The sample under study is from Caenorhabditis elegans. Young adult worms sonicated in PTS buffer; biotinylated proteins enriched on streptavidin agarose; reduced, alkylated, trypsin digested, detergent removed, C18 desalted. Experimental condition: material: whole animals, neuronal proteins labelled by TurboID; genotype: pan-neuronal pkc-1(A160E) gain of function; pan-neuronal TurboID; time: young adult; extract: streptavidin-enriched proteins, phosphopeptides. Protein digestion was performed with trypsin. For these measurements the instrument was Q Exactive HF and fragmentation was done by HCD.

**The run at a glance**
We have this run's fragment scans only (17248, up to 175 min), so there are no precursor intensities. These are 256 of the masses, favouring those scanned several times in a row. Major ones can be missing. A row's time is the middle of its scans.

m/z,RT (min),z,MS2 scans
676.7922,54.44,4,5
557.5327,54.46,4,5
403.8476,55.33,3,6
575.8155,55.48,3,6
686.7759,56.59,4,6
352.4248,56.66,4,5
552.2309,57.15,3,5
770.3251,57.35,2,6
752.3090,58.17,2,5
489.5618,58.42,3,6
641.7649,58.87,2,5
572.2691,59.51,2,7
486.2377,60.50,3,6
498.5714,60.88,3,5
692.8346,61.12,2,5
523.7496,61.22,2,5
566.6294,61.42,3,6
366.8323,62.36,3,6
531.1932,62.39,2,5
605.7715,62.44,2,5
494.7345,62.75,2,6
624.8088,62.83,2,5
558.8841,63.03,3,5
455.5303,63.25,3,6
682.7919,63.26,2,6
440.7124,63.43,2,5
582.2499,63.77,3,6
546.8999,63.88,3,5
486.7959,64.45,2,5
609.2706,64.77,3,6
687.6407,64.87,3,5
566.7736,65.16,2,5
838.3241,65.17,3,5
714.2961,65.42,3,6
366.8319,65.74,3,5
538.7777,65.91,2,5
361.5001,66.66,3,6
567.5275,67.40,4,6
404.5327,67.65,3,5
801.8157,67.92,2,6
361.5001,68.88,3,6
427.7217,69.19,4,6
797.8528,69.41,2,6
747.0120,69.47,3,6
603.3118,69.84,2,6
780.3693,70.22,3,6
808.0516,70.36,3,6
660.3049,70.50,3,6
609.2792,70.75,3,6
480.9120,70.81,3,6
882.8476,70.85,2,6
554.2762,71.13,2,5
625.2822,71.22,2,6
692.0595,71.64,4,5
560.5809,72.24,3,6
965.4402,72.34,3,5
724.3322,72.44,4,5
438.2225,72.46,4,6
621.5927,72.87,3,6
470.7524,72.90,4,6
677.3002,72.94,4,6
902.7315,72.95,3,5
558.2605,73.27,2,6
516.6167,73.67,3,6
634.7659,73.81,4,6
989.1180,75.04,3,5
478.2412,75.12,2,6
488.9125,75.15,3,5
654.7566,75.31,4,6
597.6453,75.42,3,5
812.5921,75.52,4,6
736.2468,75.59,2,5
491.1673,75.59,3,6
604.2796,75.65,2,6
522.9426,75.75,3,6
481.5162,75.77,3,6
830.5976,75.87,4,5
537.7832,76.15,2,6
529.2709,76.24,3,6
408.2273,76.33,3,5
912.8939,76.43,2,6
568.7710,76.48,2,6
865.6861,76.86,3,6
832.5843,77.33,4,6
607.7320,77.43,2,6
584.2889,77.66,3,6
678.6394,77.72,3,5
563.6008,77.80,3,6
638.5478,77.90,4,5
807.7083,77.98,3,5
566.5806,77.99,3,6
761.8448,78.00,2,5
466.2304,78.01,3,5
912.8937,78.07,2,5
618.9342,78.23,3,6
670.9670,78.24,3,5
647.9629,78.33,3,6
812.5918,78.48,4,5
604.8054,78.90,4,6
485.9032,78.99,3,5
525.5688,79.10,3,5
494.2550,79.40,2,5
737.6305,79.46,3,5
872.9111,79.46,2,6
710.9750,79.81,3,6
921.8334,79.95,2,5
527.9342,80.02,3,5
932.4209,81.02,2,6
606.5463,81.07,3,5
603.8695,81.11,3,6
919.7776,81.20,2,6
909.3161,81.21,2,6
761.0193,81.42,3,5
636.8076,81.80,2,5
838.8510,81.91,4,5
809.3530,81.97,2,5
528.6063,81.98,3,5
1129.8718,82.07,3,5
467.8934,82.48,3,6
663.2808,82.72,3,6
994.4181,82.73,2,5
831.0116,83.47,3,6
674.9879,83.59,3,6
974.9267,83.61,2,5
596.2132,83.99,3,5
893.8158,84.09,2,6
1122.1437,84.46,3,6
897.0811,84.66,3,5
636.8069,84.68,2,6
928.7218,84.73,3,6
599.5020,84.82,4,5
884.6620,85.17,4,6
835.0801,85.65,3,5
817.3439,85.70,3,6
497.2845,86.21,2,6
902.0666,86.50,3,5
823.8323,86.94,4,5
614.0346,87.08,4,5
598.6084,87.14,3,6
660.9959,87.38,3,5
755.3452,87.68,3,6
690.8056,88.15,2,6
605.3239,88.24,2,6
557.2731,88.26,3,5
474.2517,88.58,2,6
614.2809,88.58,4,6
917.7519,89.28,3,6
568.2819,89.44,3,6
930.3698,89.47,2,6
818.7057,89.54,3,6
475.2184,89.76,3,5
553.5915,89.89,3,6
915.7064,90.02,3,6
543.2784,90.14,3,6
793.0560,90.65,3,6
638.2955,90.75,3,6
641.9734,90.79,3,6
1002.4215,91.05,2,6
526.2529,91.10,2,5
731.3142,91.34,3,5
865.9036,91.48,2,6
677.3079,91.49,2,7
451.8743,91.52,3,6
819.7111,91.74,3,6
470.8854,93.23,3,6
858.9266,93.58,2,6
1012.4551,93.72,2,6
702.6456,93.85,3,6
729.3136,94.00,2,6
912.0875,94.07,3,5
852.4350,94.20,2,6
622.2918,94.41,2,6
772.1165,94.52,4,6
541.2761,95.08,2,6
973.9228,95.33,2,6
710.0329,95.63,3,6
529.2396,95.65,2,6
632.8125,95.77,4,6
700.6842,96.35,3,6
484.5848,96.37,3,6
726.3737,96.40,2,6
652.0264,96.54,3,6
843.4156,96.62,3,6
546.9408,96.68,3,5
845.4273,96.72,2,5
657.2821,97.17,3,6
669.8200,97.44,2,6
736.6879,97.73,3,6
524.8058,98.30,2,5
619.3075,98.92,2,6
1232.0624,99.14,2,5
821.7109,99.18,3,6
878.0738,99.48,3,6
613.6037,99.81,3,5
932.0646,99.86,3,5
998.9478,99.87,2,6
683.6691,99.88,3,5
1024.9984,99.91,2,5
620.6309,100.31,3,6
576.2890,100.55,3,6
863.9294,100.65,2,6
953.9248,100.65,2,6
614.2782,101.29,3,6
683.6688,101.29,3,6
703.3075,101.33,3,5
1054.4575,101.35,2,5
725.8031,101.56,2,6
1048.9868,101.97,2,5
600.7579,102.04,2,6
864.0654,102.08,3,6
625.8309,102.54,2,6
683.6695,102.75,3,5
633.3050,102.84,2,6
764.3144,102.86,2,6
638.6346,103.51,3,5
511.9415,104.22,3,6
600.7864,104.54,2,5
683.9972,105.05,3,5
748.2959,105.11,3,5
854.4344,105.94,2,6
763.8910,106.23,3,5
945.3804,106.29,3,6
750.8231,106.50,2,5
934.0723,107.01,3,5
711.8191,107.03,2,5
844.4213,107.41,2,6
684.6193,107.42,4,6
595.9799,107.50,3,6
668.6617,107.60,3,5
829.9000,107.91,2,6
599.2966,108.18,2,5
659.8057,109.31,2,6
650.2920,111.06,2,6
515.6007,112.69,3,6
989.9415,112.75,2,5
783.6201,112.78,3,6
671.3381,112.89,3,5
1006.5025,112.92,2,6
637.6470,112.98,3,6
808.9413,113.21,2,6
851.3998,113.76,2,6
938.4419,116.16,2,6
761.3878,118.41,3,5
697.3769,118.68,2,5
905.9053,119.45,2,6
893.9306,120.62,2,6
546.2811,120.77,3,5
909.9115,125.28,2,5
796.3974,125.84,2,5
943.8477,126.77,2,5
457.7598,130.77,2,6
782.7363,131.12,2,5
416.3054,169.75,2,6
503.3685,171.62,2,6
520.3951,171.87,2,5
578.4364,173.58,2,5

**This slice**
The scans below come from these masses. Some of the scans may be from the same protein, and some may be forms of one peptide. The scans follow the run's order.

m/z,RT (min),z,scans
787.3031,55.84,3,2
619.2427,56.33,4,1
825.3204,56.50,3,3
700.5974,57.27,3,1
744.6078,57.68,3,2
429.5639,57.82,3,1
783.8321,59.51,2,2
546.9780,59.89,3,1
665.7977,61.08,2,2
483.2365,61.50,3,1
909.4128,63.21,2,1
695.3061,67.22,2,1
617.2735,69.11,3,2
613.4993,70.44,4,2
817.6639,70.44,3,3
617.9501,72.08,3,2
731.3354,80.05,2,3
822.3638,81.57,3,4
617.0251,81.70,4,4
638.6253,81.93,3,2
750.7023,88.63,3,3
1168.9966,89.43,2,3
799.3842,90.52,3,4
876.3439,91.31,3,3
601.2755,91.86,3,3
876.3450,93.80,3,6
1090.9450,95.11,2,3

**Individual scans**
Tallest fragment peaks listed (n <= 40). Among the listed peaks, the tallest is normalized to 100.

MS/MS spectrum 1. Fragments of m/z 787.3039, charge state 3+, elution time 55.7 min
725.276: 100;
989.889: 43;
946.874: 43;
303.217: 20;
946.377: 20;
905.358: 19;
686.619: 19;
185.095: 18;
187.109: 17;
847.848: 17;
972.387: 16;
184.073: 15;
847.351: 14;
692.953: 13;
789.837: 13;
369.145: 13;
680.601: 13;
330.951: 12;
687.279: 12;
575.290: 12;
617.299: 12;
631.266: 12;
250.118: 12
Peak identities: y2 (303.217) | y10^2 (617.299) | y13^2 (789.837) | y14^2 (847.351) | y18^3 (725.276) | b2 (187.109) | y16-H3PO4^2 (946.377) | y14^2 iso1 (847.848) | y16-H3PO4^2 iso1 (946.874)
Suggested sequence: VSPST(+79.97)DDDDDEGEEEKNDRK
How sure: toss-up
Runners-up: VSPS(+79.97)TDDDDDEGEEEKNDRK (long shot)
The site of the modification is ambiguous.
Protein: Ceramide synthase hyl-1 (hyl-1, G5ED45)

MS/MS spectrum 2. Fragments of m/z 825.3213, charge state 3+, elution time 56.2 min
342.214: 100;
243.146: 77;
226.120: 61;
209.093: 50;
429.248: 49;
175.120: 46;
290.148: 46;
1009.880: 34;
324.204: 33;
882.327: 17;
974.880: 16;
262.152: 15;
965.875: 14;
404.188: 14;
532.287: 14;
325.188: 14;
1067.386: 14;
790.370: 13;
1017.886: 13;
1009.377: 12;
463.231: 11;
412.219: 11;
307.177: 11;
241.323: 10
Peak identities: y1 (175.120) | y2 (290.148) | y3 (404.188) | y4 (532.287) | y6 (790.370) | b2 (243.146) | b3 (342.214) | b4 (429.248) | y15-H3PO4^2 (882.327) | y18-H3PO4^2 (1017.886) | b2-NH3 (226.120) | b3-H2O (324.204) | b3-NH3 (325.188) | b4-NH3 (412.219)
Suggested sequence: NKVSPST(+79.97)DDDDDEGEEEKNDR
How sure: likely
Runners-up: NKVSPS(+79.97)TDDDDDEGEEEKNDR (long shot)
The site of the modification is ambiguous.
Protein: Ceramide synthase hyl-1 (hyl-1, G5ED45)

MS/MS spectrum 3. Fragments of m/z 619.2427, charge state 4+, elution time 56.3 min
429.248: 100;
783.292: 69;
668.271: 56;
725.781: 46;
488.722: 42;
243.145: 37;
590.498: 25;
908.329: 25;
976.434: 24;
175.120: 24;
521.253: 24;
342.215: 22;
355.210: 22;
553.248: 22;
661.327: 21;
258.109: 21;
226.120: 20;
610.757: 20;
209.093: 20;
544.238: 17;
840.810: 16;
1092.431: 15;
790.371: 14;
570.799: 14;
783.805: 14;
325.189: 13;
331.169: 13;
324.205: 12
Peak identities: y1 (175.120) | y5 (661.327) | y5^2 (331.169) | y6 (790.371) | y8 (976.434) | y8^2 (488.722) | y9^2 (553.248) | y10^2 (610.757) | y11^2 (668.271) | y12^2 (725.781) | y13^2 (783.292) | y14^2 (840.810) | b2 (243.145) | b3 (342.215) | b4 (429.248) | y9-H2O^2 (544.238) | b2-NH3 (226.120) | b3-H2O (324.205) | b3-NH3 (325.189)
Suggested sequence: NKVSPS(+79.97)TDDDDDEGEEEKNDR
How sure: likely
Runners-up: NKVSPST(+79.97)DDDDDEGEEEKNDR (long shot); NKVS(+79.97)PSTDDDDDEGEEEKNDR (long shot)
The site of the modification is ambiguous.
Protein: Ceramide synthase hyl-1 (hyl-1, G5ED45)

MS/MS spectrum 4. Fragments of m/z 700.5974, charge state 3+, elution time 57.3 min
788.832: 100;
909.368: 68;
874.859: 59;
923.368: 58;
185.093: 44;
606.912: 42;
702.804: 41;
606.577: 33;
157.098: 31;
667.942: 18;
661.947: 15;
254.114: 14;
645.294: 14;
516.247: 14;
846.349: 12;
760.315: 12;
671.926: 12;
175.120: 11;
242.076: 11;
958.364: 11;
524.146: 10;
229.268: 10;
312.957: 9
Peak identities: y1 (175.120) | y8^2 (516.247) | y10^2 (645.294) | y11^2 (702.804) | y12^2 (760.315) | y13^2 (788.832) | y14^2 (846.349) | y15^2 (874.859) | y16^2 (958.364) | b2 (185.093) | b5 (524.146) | y16-H3PO4^2 (909.368) | b3-H3PO4 (254.114) | a2 (157.098) | prec-H3PO4^3 (667.942)
Suggested sequence: SPS(+79.97)GDGDDEENEEARQER
How sure: near certain
Protein: Conserved oligomeric Golgi complex subunit 4 (cogc-4, Q95XZ0)

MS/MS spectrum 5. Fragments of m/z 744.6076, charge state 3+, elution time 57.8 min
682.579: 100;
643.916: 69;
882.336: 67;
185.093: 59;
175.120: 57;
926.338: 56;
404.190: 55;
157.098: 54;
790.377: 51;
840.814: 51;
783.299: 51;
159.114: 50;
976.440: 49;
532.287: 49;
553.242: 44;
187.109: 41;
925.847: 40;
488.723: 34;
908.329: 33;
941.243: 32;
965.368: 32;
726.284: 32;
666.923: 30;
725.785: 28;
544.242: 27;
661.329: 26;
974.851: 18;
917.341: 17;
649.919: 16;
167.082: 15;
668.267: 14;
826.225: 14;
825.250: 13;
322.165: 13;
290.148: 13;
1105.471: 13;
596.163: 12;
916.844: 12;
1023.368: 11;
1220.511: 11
Peak identities: y1 (175.120) | y2 (290.148) | y3 (404.190) | y4 (532.287) | y5 (661.329) | y6 (790.377) | y8 (976.440) | y8^2 (488.723) | y9 (1105.471) | y9^2 (553.242) | y10 (1220.511) | y11^2 (668.267) | y12^2 (725.785) | y13^2 (783.299) | y14^2 (840.814) | y17^2 (1023.368) | y17^3 (682.579) | b2 (187.109) | y5-H2O^2 (322.165) | y9-H2O^2 (544.242) | y15-H3PO4^2 (882.336) | y16-H3PO4^2 (925.847) | a2 (159.114) | int(SP-CO) (157.098) | int(SP-H2O) (167.082) | int(SP) (185.093) | int(PST(+79.97)DD) (596.163) | y12^2 iso1 (726.284)
Suggested sequence: VSPST(+79.97)DDDDDEGEEEKNDR
How sure: likely
Runners-up: VSPS(+79.97)TDDDDDEGEEEKNDR (long shot)
The site of the modification is ambiguous.
Protein: Ceramide synthase hyl-1 (hyl-1, G5ED45)

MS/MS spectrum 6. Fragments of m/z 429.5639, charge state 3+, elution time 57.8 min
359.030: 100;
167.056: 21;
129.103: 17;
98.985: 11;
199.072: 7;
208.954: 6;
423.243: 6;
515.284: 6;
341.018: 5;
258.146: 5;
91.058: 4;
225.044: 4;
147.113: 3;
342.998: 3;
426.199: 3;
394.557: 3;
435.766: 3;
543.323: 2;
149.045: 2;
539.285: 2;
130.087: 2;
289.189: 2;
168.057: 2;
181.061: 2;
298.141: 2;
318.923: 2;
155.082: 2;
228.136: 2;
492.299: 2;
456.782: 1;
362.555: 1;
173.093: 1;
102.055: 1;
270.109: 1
Peak identities: y1 (147.113) | y9^2 (515.284) | b2 (258.146) | y1-H2O (129.103) | y1-NH3 (130.087) | imm(E) (102.055)
Suggested sequence: KETELHTLGMK
How sure: toss-up
Protein: Myosin-2 (myo-2, P12845), if the peptide is right

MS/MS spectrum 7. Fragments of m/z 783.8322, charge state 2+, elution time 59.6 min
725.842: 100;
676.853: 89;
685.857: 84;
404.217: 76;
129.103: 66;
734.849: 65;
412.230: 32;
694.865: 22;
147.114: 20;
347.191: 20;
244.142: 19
Peak identities: y1 (147.114) | y3 (347.191) | y4 (404.217) | b2 (244.142) | y1-H2O (129.103) | b4-H3PO4 (412.230) | prec-H3PO4^2 (734.849)
Suggested sequence: RSS(+79.97)VSS(+79.97)QGTIGAEK
How sure: long shot
Runners-up: RSS(+79.97)VS(+79.97)SQGTIGAEK (long shot); RS(+79.97)SVS(+79.97)SQGTIGAEK (long shot); RS(+79.97)SVSS(+79.97)QGTIGAEK (long shot)
The site of the modification is ambiguous.
Protein: Protein transport protein sec16 (sec-16a.2, H2KZQ8), if the peptide is right

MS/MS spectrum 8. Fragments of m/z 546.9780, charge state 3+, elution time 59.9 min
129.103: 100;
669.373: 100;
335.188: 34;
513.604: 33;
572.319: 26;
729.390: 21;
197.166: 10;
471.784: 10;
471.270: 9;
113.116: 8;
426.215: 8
Peak identities: y5 (572.319) | y6 (669.373) | y6^2 (335.188) | b6 (729.390) | y1-H2O (129.103)
Suggested sequence: KIEQTEKLPGDRPK
How sure: toss-up
Protein: Peptidyl-prolyl cis-trans isomerase 5 (cyn-5, P52013), if the peptide is right

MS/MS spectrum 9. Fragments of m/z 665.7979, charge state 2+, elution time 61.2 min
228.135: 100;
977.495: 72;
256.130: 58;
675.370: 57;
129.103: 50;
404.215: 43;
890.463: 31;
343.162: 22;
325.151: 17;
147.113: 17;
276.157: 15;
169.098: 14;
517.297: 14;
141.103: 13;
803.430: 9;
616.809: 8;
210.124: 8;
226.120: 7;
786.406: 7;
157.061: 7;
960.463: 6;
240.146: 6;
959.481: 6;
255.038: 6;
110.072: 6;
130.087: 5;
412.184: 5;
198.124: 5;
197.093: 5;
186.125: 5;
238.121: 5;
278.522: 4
Peak identities: y1 (147.113) | y2 (276.157) | y4 (404.215) | y5 (517.297) | y7 (675.370) | y8 (803.430) | y9 (890.463) | y10 (977.495) | b2 (255.038) | y1-H2O (129.103) | y1-NH3 (130.087) | y8-NH3 (786.406) | y10-H2O (959.481) | y10-NH3 (960.463) | b2-H3PO4 (157.061) | b3-H3PO4 (256.130) | b4-H3PO4 (343.162) | prec-H3PO4^2 (616.809)
Suggested sequence: SS(+79.97)VSSQGTIGAEK
How sure: likely
Runners-up: S(+79.97)SVSSQGTIGAEK (long shot)
The site of the modification is ambiguous.
Protein: Protein transport protein sec16 (sec-16a.2, H2KZQ8)

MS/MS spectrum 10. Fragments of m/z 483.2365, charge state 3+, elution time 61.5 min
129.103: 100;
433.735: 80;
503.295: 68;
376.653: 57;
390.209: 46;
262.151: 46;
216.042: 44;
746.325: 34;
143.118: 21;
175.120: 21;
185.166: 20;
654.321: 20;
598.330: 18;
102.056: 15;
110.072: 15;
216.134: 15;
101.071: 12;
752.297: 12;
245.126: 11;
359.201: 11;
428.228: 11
Peak identities: y1 (175.120) | y2 (262.151) | y3 (390.209) | y4 (503.295) | y5 (746.325) | b2 (216.134) | y2-NH3 (245.126) | imm(Q) (101.071) | imm(Y(ph)) (216.042)
Suggested sequence: SKAVTNTY(+79.97)LQSR
How sure: likely
Runners-up: SKAVTNT(+79.97)YLQSR (long shot); SKAVT(+79.97)NTYLQSR (long shot)
The site of the modification is ambiguous.
Protein: Homeodomain-interacting protein kinase 1 (hpk-1, Q8MQ70)

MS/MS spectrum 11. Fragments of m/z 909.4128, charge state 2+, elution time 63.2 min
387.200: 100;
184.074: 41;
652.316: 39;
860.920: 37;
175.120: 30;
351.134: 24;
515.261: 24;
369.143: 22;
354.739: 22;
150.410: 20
Peak identities: y1 (175.120) | y3 (387.200) | y4 (515.261) | y5 (652.316)
Suggested sequence: SVVEQNQS(+79.97)TIHQPDR
How sure: toss-up
Runners-up: S(+79.97)VVEQNQSTIHQPDR (long shot); SVVEQNQST(+79.97)IHQPDR (long shot)
The site of the modification is ambiguous.
Protein: WD_REPEATS_REGION domain-containing protein (rbc-2, Q9BL05)

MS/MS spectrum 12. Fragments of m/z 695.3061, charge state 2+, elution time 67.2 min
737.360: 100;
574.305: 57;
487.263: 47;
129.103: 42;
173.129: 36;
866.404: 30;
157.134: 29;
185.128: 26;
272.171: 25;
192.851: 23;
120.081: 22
Peak identities: y2 (272.171) | y5 (487.263) | y6 (574.305) | y7 (737.360) | y8 (866.404) | b2 (185.128) | a2 (157.134)
Suggested sequence: LATS(+79.97)AEYSGSAPR
How sure: toss-up
Runners-up: LAT(+79.97)SAEYSGSAPR (toss-up)
The site of the modification is ambiguous.
Protein: Protein cab-1 (cab-1, Q93249)

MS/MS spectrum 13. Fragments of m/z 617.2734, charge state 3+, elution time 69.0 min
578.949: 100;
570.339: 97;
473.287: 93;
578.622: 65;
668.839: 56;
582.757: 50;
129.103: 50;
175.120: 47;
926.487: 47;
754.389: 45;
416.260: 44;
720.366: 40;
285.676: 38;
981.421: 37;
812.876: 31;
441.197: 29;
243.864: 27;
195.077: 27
Peak identities: y1 (175.120) | y4 (416.260) | y5 (473.287) | y6 (570.339) | y6^2 (285.676) | y8-H3PO4 (754.389) | y13-H3PO4^2 (668.839) | b8-H2O^2 (441.197) | b9-NH3 (981.421)
Suggested sequence: QGETPRDDVDS(+79.97)PGGAIR
How sure: very likely
Protein: Ras modification protein ERF4 (CELE_Y57G11C.33, Q9U204)

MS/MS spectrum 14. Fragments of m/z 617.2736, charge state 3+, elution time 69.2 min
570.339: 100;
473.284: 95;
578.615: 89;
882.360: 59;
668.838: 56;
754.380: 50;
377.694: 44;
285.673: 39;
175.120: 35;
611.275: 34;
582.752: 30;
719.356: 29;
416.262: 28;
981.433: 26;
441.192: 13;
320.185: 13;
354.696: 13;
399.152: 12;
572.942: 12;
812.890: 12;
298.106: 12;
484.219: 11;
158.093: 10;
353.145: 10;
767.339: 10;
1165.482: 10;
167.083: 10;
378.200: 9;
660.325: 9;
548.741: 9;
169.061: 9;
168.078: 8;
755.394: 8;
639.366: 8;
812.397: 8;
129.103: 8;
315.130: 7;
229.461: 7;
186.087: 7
Same precursor as scan 13 and at about the same time. Shared peaks include that scan's y1, y4, y5, y6 and y6^2.
Peak identities: y1 (175.120) | y4 (416.262) | y5 (473.284) | y6 (570.339) | y6^2 (285.673) | b2 (186.087) | b3 (315.130) | y7-H3PO4^2 (320.185) | y8-H3PO4 (754.380) | y8-H3PO4^2 (377.694) | y13-H3PO4^2 (668.838) | y14-H3PO4^2 (719.356) | y16-H3PO4^2 (812.397) | b2-H2O (168.078) | b2-NH3 (169.061) | b3-NH3 (298.106) | b4-NH3 (399.152) | b7-NH3 (767.339) | b8-NH3 (882.360) | b8-H2O^2 (441.192) | b9-NH3 (981.433) | a2 (158.093) | prec-H2O^3 (611.275) | int(PRDD) (484.219)
Suggested sequence: QGETPRDDVDS(+79.97)PGGAIR
How sure: near certain
Protein: Ras modification protein ERF4 (CELE_Y57G11C.33, Q9U204)

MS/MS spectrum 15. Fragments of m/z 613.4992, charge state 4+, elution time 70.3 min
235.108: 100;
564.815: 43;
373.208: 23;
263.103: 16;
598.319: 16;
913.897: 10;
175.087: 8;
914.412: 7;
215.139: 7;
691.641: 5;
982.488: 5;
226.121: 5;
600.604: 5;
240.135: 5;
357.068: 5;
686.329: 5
Peak identities: y3 (373.208) | y5 (598.319) | b2 (263.103) | a2 (235.108) | int(PQ) (226.121)
Suggested sequence: DFEYS(+79.97)DDEEEKEKEPQPEK
How sure: long shot
Runners-up: DFEY(+79.97)SDDEEEKEKEPQPEK (long shot)
The site of the modification is ambiguous.
Protein: CID domain-containing protein (nrd-1, O01864), if the peptide is right

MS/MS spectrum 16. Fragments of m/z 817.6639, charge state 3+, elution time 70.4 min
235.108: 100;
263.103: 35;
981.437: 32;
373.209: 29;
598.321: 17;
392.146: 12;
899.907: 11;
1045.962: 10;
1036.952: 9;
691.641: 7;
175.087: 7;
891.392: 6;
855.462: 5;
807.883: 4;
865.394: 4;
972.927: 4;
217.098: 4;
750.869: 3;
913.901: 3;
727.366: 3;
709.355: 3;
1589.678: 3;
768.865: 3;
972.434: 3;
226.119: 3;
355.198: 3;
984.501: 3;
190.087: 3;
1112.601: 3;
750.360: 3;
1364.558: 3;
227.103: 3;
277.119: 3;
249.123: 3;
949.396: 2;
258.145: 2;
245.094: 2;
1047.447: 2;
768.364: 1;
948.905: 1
Peak identities: y3 (373.209) | y5 (598.321) | y6 (727.366) | y7 (855.462) | y8 (984.501) | y9 (1112.601) | y12^2 (750.360) | y13^2 (807.883) | y14^2 (865.394) | y15^2 (948.905) | b2 (263.103) | b3 (392.146) | y2-H2O (258.145) | y3-H2O (355.198) | y6-H2O (709.355) | y15-H3PO4^2 (899.907) | y16-H3PO4^2 (981.437) | y17-H3PO4^2 (1045.962) | b2-H2O (245.094) | a2 (235.108) | int(PQ) (226.119) | int(EP) (227.103) | int(FE-CO) (249.123) | int(FE) (277.119) | y12^2 iso1 (750.869)
Suggested sequence: DFEYS(+79.97)DDEEEKEKEPQPEK
How sure: near certain
Protein: CID domain-containing protein (nrd-1, O01864)

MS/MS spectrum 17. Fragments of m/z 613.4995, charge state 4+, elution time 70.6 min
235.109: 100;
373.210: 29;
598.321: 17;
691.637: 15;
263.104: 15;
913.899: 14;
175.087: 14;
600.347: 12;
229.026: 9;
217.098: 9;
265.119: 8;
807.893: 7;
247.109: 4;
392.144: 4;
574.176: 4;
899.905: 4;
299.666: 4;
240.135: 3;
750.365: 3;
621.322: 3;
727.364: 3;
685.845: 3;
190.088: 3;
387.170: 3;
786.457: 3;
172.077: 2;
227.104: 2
The same neutral mass as scan 16, in a different charge state and at about the same time. The peaks in common include scan 16's b2, b3, y3, y5, y6, y12^2 and y13^2.
Peak identities: y3 (373.210) | y5 (598.321) | y5^2 (299.666) | y6 (727.364) | y10^2 (621.322) | y11^2 (685.845) | y12^2 (750.365) | y13^2 (807.893) | b2 (263.104) | b3 (392.144) | y15-H3PO4^2 (899.905) | a2 (235.109) | int(EP) (227.104)
Suggested sequence: DFEYS(+79.97)DDEEEKEKEPQPEK
How sure: very likely
Runners-up: DFEY(+79.97)SDDEEEKEKEPQPEK (long shot)
The site of the modification is ambiguous.
Protein: CID domain-containing protein (nrd-1, O01864)

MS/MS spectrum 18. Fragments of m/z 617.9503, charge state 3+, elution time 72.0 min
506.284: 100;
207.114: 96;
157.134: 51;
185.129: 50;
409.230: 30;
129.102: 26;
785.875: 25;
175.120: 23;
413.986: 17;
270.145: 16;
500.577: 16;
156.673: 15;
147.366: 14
Peak identities: y1 (175.120) | y3 (409.230) | y4 (506.284) | b2 (185.129) | a2 (157.134)
Suggested sequence: LAALS(+79.97)HDNSIDEPPHR
How sure: toss-up
Runners-up: LAALSHDNS(+79.97)IDEPPHR (long shot)
The site of the modification is ambiguous.
Protein: Uncharacterized protein T09B9.4 (T09B9.4, Q09350)

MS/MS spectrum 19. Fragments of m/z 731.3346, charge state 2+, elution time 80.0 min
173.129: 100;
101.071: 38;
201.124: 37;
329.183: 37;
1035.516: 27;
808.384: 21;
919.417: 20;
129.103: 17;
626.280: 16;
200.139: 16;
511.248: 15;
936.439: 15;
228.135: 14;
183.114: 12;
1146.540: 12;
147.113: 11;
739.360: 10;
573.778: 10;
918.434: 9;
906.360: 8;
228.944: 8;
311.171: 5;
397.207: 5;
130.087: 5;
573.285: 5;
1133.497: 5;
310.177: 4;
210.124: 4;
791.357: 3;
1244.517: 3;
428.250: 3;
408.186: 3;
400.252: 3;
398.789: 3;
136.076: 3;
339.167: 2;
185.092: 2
Peak identities: y1 (147.113) | y2 (310.177) | y3 (397.207) | y4 (511.248) | y5 (626.280) | y6 (739.360) | y7 (906.360) | y9 (1133.497) | b2 (201.124) | b3 (329.183) | b4 (428.250) | y1-H2O (129.103) | y1-NH3 (130.087) | y7-H3PO4 (808.384) | y8-H3PO4 (936.439) | y9-H3PO4 (1035.516) | y10-NH3 (1244.517) | b2-H2O (183.114) | b3-H2O (311.171) | a2 (173.129) | int(VQ-CO) (200.139) | int(VQ) (228.135) | imm(Q) (101.071) | imm(Y) (136.076)
Suggested sequence: TVQVQS(+79.97)LDNSYK
How sure: near certain
Protein: Ovule protein (CELE_F54C9.3, Q20753)

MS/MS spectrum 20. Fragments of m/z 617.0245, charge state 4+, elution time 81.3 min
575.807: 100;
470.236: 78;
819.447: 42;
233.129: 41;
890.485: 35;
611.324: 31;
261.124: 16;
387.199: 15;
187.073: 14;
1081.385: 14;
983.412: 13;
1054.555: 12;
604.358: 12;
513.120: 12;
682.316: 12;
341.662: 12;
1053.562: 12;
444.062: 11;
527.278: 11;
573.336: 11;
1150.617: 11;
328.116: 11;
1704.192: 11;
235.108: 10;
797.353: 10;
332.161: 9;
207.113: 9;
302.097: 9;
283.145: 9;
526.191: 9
Peak identities: y5 (604.358) | y8 (819.447) | y9 (890.485) | y10^2 (527.278) | y11^2 (575.807) | y12^2 (611.324) | b3 (387.199) | b9 (1081.385) | b4-H3PO4 (470.236) | b6-H3PO4 (682.316) | b6-H3PO4^2 (341.662) | b9-H3PO4 (983.412) | int(GE) (187.073) | int(YA-CO) (207.113) | int(PY-CO) (233.129) | int(YA) (235.108) | int(PY) (261.124) | int(DGE) (302.097) | int(PDD) (328.116) | int(YAP) (332.161)
Suggested sequence: RTET(+79.97)PDDGEYAPYAGTGPGFRK
How sure: near certain
Protein: Protein cab-1 (cab-1, Q93249)

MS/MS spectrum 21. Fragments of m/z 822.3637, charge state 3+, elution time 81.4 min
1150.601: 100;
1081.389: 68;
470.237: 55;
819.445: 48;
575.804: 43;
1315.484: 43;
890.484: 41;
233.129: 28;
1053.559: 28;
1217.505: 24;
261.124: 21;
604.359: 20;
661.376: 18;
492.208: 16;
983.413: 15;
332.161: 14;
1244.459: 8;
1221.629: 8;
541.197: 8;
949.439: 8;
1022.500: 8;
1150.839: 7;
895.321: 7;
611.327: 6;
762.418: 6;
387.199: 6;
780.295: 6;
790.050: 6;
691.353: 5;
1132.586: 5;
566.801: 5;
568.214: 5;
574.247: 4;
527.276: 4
Same neutral mass as scan 20, at another charge and at about the same time. Recurring here: scan 20's b3, b9, y5, y8, y9, y10^2, y11^2 and y12^2.
Peak identities: y5 (604.359) | y6 (661.376) | y7 (762.418) | y8 (819.445) | y9 (890.484) | y10 (1053.559) | y10^2 (527.276) | y11 (1150.601) | y11^2 (575.804) | y12 (1221.629) | y12^2 (611.327) | y18^2 (949.439) | b3 (387.199) | b4 (568.214) | b6 (780.295) | b7 (895.321) | b9 (1081.389) | b9^2 (541.197) | b10 (1244.459) | b11 (1315.484) | y11-H2O (1132.586) | y11-H2O^2 (566.801) | b4-H3PO4 (470.237) | b9-H3PO4 (983.413) | b9-H3PO4^2 (492.208) | b11-H3PO4 (1217.505) | int(PY-CO) (233.129) | int(PY) (261.124) | int(YAP) (332.161)
Suggested sequence: RTET(+79.97)PDDGEYAPYAGTGPGFRK
How sure: very likely
Protein: Protein cab-1 (cab-1, Q93249)

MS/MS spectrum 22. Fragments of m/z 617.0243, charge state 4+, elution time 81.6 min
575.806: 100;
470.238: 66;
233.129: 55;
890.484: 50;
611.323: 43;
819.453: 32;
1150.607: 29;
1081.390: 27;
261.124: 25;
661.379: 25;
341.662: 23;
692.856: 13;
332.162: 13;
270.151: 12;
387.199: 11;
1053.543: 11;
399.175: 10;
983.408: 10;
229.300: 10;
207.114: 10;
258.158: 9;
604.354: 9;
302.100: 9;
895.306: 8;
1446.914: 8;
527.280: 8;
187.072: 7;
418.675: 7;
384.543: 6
Same precursor as scan 20 and at about the same time. Recurring here: scan 20's b3, b9, y5, y8, y9, y10^2, y11^2 and y12^2.
Peak identities: y5 (604.354) | y6 (661.379) | y8 (819.453) | y9 (890.484) | y10 (1053.543) | y10^2 (527.280) | y11 (1150.607) | y11^2 (575.806) | y12^2 (611.323) | y13^2 (692.856) | b2 (258.158) | b3 (387.199) | b7 (895.306) | b9 (1081.390) | b4-H3PO4 (470.238) | b6-H3PO4^2 (341.662) | b7-H3PO4^2 (399.175) | b9-H3PO4 (983.408) | int(GE) (187.072) | int(PY-CO) (233.129) | int(PY) (261.124) | int(DGE) (302.100) | int(YAP) (332.162)
Suggested sequence: RTET(+79.97)PDDGEYAPYAGTGPGFRK
How sure: near certain
Protein: Protein cab-1 (cab-1, Q93249)

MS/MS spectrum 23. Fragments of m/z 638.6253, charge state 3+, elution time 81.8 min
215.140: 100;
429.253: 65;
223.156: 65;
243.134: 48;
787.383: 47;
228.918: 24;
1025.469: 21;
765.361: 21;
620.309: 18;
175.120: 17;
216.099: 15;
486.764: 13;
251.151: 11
Peak identities: y1 (175.120) | y8^2 (429.253) | y9^2 (486.764) | b2 (243.134) | y15-H3PO4^2 (787.383) | a2 (215.140) | int(SQ) (216.099)
Suggested sequence: LESQTTS(+79.97)DDGLAGLRDR
How sure: long shot
Runners-up: LES(+79.97)QTTSDDGLAGLRDR (long shot); LESQT(+79.97)TSDDGLAGLRDR (long shot); LESQTT(+79.97)SDDGLAGLRDR (long shot)
The site of the modification is ambiguous.
Protein: Dystrobrevin-1 (dyb-1, Q9Y048)

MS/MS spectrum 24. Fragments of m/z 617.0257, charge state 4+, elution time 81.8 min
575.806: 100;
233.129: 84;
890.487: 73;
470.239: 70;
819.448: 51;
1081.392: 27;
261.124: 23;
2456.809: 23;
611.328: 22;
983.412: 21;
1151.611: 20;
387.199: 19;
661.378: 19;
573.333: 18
Same neutral mass as scan 21, at another charge and at about the same time. Recurring here: that scan's b3, b9, y6, y8, y9, y11^2 and y12^2.
Peak identities: y6 (661.378) | y8 (819.448) | y9 (890.487) | y11^2 (575.806) | y12^2 (611.328) | b3 (387.199) | b9 (1081.392) | b4-H3PO4 (470.239) | b9-H3PO4 (983.412) | int(PY-CO) (233.129) | int(PY) (261.124)
Suggested sequence: RTET(+79.97)PDDGEYAPYAGTGPGFRK
How sure: very likely
Protein: Protein cab-1 (cab-1, Q93249)

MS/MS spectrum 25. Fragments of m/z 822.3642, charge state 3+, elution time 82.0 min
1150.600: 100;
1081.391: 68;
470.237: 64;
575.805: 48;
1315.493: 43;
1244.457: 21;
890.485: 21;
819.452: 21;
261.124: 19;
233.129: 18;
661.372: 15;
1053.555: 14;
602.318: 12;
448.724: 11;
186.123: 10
The same precursor as scan 21. Shared peaks include that scan's b10, b11, y6, y8, y9, y10, y11 and y11^2.
Peak identities: y6 (661.372) | y8 (819.452) | y9 (890.485) | y10 (1053.555) | y11 (1150.600) | y11^2 (575.805) | b9 (1081.391) | b10 (1244.457) | b11 (1315.493) | y12-H2O^2 (602.318) | b4-H3PO4 (470.237) | int(PY-CO) (233.129) | int(PY) (261.124)
Suggested sequence: RTET(+79.97)PDDGEYAPYAGTGPGFRK
How sure: likely
Runners-up: RT(+79.97)ETPDDGEYAPYAGTGPGFRK (long shot)
The site of the modification is ambiguous.
Protein: Protein cab-1 (cab-1, Q93249)

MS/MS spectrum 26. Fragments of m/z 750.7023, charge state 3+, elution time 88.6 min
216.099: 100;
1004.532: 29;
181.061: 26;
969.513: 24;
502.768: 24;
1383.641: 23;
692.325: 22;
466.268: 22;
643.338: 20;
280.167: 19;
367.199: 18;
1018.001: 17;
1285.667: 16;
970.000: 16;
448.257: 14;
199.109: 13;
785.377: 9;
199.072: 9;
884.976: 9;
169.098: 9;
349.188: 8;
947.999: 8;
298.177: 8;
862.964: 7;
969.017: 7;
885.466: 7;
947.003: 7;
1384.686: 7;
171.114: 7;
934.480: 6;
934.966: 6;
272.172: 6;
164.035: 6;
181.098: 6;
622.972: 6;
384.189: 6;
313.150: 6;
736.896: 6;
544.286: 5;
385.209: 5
Peak identities: y2 (272.172) | y9 (1004.532) | y9^2 (502.768) | y12 (1383.641) | y12^2 (692.325) | y14^2 (785.377) | y19^2 (1018.001) | b2 (216.099) | b3 (313.150) | b4 (384.189) | y10-H3PO4^2 (544.286) | y12-H3PO4 (1285.667) | y12-H3PO4^2 (643.338) | y17-H3PO4^2 (884.976) | y19-H3PO4^2 (969.017) | b2-NH3 (199.072) | int(PA) (169.098) | int(PT-CO) (171.114) | int(PT-H2O) (181.098) | int(PT) (199.109) | int(PTV-H2O) (280.167) | int(PTV) (298.177) | int(PAPT) (367.199) | int(PTVS) (385.209) | int(PAPTV) (466.268)
Suggested sequence: SQPAPTVSVPTT(+79.97)PSGTSFRPR
How sure: very likely
Protein: WD_REPEATS_REGION domain-containing protein (rbc-2, Q9BL05)

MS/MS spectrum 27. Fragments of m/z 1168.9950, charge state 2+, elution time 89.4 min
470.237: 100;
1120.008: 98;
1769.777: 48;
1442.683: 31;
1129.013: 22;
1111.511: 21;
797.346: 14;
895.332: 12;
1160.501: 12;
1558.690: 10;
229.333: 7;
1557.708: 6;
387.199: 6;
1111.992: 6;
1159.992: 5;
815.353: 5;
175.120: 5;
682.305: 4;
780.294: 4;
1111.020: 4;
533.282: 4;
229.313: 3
Relative to scan 21, this peptide measures about 128.09 Da lighter. Recurring here: that scan's b3, b6 and b7. Moved by the same mass: that scan's y6 to 533.282 (y5 here).
Peak identities: y1 (175.120) | y5 (533.282) | y14 (1442.683) | y15 (1557.708) | y17 (1769.777) | b3 (387.199) | b6 (780.294) | b7 (895.332) | b4-H3PO4 (470.237) | b6-H3PO4 (682.305) | b7-H3PO4 (797.346) | prec-H3PO4^2 (1120.008) | prec-H2O^2 (1159.992) | prec-NH3^2 (1160.501)
Suggested sequence: RTET(+79.97)PDDGEYAPYAGTGPGFR
How sure: very likely
Protein: Protein cab-1 (cab-1, Q93249)

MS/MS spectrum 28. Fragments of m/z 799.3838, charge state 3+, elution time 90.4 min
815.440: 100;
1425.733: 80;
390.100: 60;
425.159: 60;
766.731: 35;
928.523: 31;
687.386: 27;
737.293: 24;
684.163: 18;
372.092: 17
Peak identities: y7 (687.386) | y9 (815.440) | y10 (928.523) | y15 (1425.733) | b3 (425.159) | b6 (737.293) | prec-H3PO4^3 (766.731)
Suggested sequence: SRT(+79.97)PTNPHPDDGLLGAGPSSALR
How sure: toss-up
Runners-up: S(+79.97)RTPTNPHPDDGLLGAGPSSALR (long shot); SRTPT(+79.97)NPHPDDGLLGAGPSSALR (long shot)
The site of the modification is ambiguous.
Protein: CID domain-containing protein (nrd-1, O01864)

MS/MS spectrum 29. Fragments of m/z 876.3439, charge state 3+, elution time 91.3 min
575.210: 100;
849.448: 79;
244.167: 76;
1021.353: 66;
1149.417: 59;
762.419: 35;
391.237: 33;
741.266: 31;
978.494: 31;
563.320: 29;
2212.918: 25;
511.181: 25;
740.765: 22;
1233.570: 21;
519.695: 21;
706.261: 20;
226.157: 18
Peak identities: y2 (244.167) | y3 (391.237) | y5 (563.320) | y8 (762.419) | y9 (849.448) | y10 (978.494) | b4 (511.181) | b8 (1021.353) | b9 (1149.417) | b9^2 (575.210) | b11^2 (706.261) | y2-H2O (226.157) | y13-H3PO4 (1233.570) | b12-H3PO4^2 (740.765) | b12-H3PO4^2 iso1 (741.266)
Suggested sequence: (+42.01)-SEDHHDEEQFDS(+79.97)AESGAAATFPK
How sure: near certain
Protein: Eukaryotic translation initiation factor 5A-1 (iff-1, P34563)

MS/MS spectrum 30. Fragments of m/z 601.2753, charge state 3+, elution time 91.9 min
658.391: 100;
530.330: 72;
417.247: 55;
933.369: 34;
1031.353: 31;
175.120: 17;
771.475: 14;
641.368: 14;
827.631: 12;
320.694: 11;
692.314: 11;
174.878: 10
Peak identities: y1 (175.120) | y3 (417.247) | y4 (530.330) | y5 (658.391) | y6 (771.475) | b9 (1031.353) | y5-NH3 (641.368) | y5-H2O^2 (320.694) | b9-H3PO4 (933.369)
Suggested sequence: DGS(+79.97)PDHVDQIQIIER
How sure: very likely
Protein: F-BAR domain-containing protein (spv-1, G5EF80)

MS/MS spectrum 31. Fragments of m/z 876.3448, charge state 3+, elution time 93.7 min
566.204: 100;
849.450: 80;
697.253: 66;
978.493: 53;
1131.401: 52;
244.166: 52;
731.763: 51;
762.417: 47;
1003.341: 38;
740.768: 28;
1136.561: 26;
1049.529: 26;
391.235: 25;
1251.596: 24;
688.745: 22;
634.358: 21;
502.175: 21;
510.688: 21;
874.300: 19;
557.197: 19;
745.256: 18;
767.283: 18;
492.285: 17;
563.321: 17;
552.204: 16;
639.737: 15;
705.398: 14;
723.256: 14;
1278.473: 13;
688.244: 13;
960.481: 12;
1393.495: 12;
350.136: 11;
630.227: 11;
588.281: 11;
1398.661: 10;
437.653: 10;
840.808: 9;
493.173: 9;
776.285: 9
The same precursor as scan 29, but 2 min later. A modification may sit on another residue here, which would move the fragments between the two sites. The peaks in common include that scan's y2, y3, y5, y8, y9 and y10.
Peak identities: y2 (244.166) | y3 (391.235) | y4 (492.285) | y5 (563.321) | y6 (634.358) | y7 (705.398) | y8 (762.417) | y9 (849.450) | y10 (978.493) | y11 (1049.529) | y12 (1136.561) | y13 (1251.596) | y14 (1398.661) | y10-H2O (960.481) | b4-H3PO4 (493.173) | b5-H3PO4 (630.227) | b6-H3PO4 (745.256) | b7-H3PO4 (874.300) | b7-H3PO4^2 (437.653) | b8-H3PO4 (1003.341) | b8-H3PO4^2 (502.175) | b9-H3PO4 (1131.401) | b9-H3PO4^2 (566.204) | b10-H3PO4 (1278.473) | b10-H3PO4^2 (639.737) | b11-H3PO4 (1393.495) | b11-H3PO4^2 (697.253) | b12-H3PO4^2 (740.768) | b13-H3PO4^2 (776.285) | b14-H3PO4^2 (840.808) | int(FDS) (350.136)
Suggested sequence: (+42.01)-S(+79.97)EDHHDEEQFDSAESGAAATFPK
How sure: near certain
Protein: Eukaryotic translation initiation factor 5A-1 (iff-1, P34563)

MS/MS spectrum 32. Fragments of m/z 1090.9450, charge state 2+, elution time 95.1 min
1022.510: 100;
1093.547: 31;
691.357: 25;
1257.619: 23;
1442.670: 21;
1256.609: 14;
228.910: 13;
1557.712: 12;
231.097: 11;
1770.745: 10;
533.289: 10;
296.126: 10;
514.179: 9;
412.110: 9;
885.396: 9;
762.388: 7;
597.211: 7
Against scan 27, this peptide measures about 156.10 Da lighter. Recurring here: that scan's y5, y14 and y15. Shifted by that mass: scan 27's b3 to 231.097 (b2 here).
Peak identities: y5 (533.289) | y7 (691.357) | y8 (762.388) | y10 (1022.510) | y11 (1093.547) | y12 (1256.609) | y14 (1442.670) | y15 (1557.712) | y17^2 (885.396) | b2 (231.097) | b3 (412.110) | int(PDDGE) (514.179)
Suggested sequence: TET(+79.97)PDDGEYAPYAGTGPGFR
How sure: very likely
Protein: Protein cab-1 (cab-1, Q93249)

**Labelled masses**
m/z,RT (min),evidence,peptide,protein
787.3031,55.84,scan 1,VSPST(+79.97)DDDDDEGEEEKNDRK (site uncertain),hyl-1
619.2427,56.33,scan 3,NKVSPS(+79.97)TDDDDDEGEEEKNDR (site uncertain),hyl-1
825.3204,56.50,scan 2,NKVSPST(+79.97)DDDDDEGEEEKNDR (site uncertain),hyl-1
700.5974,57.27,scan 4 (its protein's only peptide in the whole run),SPS(+79.97)GDGDDEENEEARQER,cogc-4 (rests on one peptide)
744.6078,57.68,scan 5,VSPST(+79.97)DDDDDEGEEEKNDR (site uncertain),hyl-1
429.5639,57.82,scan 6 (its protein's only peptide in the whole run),KETELHTLGMK (uncertain),"myo-2, if the peptide is right (rests on one peptide)"
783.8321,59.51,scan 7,RSS(+79.97)VSS(+79.97)QGTIGAEK (only a guess),"sec-16a.2, if the peptide is right"
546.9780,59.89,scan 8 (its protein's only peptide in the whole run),KIEQTEKLPGDRPK (uncertain),"cyn-5, if the peptide is right (rests on one peptide)"
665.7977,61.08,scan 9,SS(+79.97)VSSQGTIGAEK (site uncertain),sec-16a.2
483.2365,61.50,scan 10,SKAVTNTY(+79.97)LQSR (site uncertain),hpk-1
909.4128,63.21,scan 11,SVVEQNQS(+79.97)TIHQPDR (site uncertain),rbc-2
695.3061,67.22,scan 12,LATS(+79.97)AEYSGSAPR (site uncertain),cab-1
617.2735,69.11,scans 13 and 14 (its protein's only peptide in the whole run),QGETPRDDVDS(+79.97)PGGAIR,Ras modification protein ERF4 (Q9U204) (rests on one peptide)
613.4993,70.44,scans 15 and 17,DFEYS(+79.97)DDEEEKEKEPQPEK (site uncertain),nrd-1
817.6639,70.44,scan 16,DFEYS(+79.97)DDEEEKEKEPQPEK,nrd-1
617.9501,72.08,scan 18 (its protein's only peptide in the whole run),LAALS(+79.97)HDNSIDEPPHR (site uncertain),T09B9.4 (rests on one peptide)
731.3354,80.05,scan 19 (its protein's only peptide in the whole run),TVQVQS(+79.97)LDNSYK,Ovule protein (Q20753) (rests on one peptide)
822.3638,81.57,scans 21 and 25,RTET(+79.97)PDDGEYAPYAGTGPGFRK,cab-1
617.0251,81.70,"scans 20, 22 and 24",RTET(+79.97)PDDGEYAPYAGTGPGFRK,cab-1
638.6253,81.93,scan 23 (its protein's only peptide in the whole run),LESQTTS(+79.97)DDGLAGLRDR (site uncertain),dyb-1 (rests on one peptide)
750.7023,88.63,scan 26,SQPAPTVSVPTT(+79.97)PSGTSFRPR,rbc-2
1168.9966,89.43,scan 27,RTET(+79.97)PDDGEYAPYAGTGPGFR,cab-1
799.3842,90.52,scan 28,SRT(+79.97)PTNPHPDDGLLGAGPSSALR (site uncertain),nrd-1
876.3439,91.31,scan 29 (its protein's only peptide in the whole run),(+42.01)-SEDHHDEEQFDS(+79.97)AESGAAATFPK,iff-1 (rests on one peptide)
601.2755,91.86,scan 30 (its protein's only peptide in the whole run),DGS(+79.97)PDHVDQIQIIER,spv-1 (rests on one peptide)
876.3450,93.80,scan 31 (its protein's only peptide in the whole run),(+42.01)-S(+79.97)EDHHDEEQFDSAESGAAATFPK,iff-1 (rests on one peptide)
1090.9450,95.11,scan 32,TET(+79.97)PDDGEYAPYAGTGPGFR,cab-1

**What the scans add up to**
- Scans 1, 2, 3 and 5: 3 peptides of Ceramide synthase hyl-1 (hyl-1, G5ED45). These scans cover residues 337-358 of its 368 residues.
- Scans 11 and 26: 2 peptides of WD_REPEATS_REGION domain-containing protein (rbc-2, Q9BL05). These scans cover residues 878-892 and 1330-1350 of its 1373 residues.
- Scans 12, 20, 21, 22, 24, 25, 27 and 32: 4 peptides of Protein cab-1 (cab-1, Q93249). These scans cover residues 282-294 and 329-350 of its 425 residues.
- Scans 16, 17 and 28: 2 peptides of CID domain-containing protein (nrd-1, O01864). These scans cover residues 180-202 and 285-303 of its 988 residues. Scan 15 may belong here too.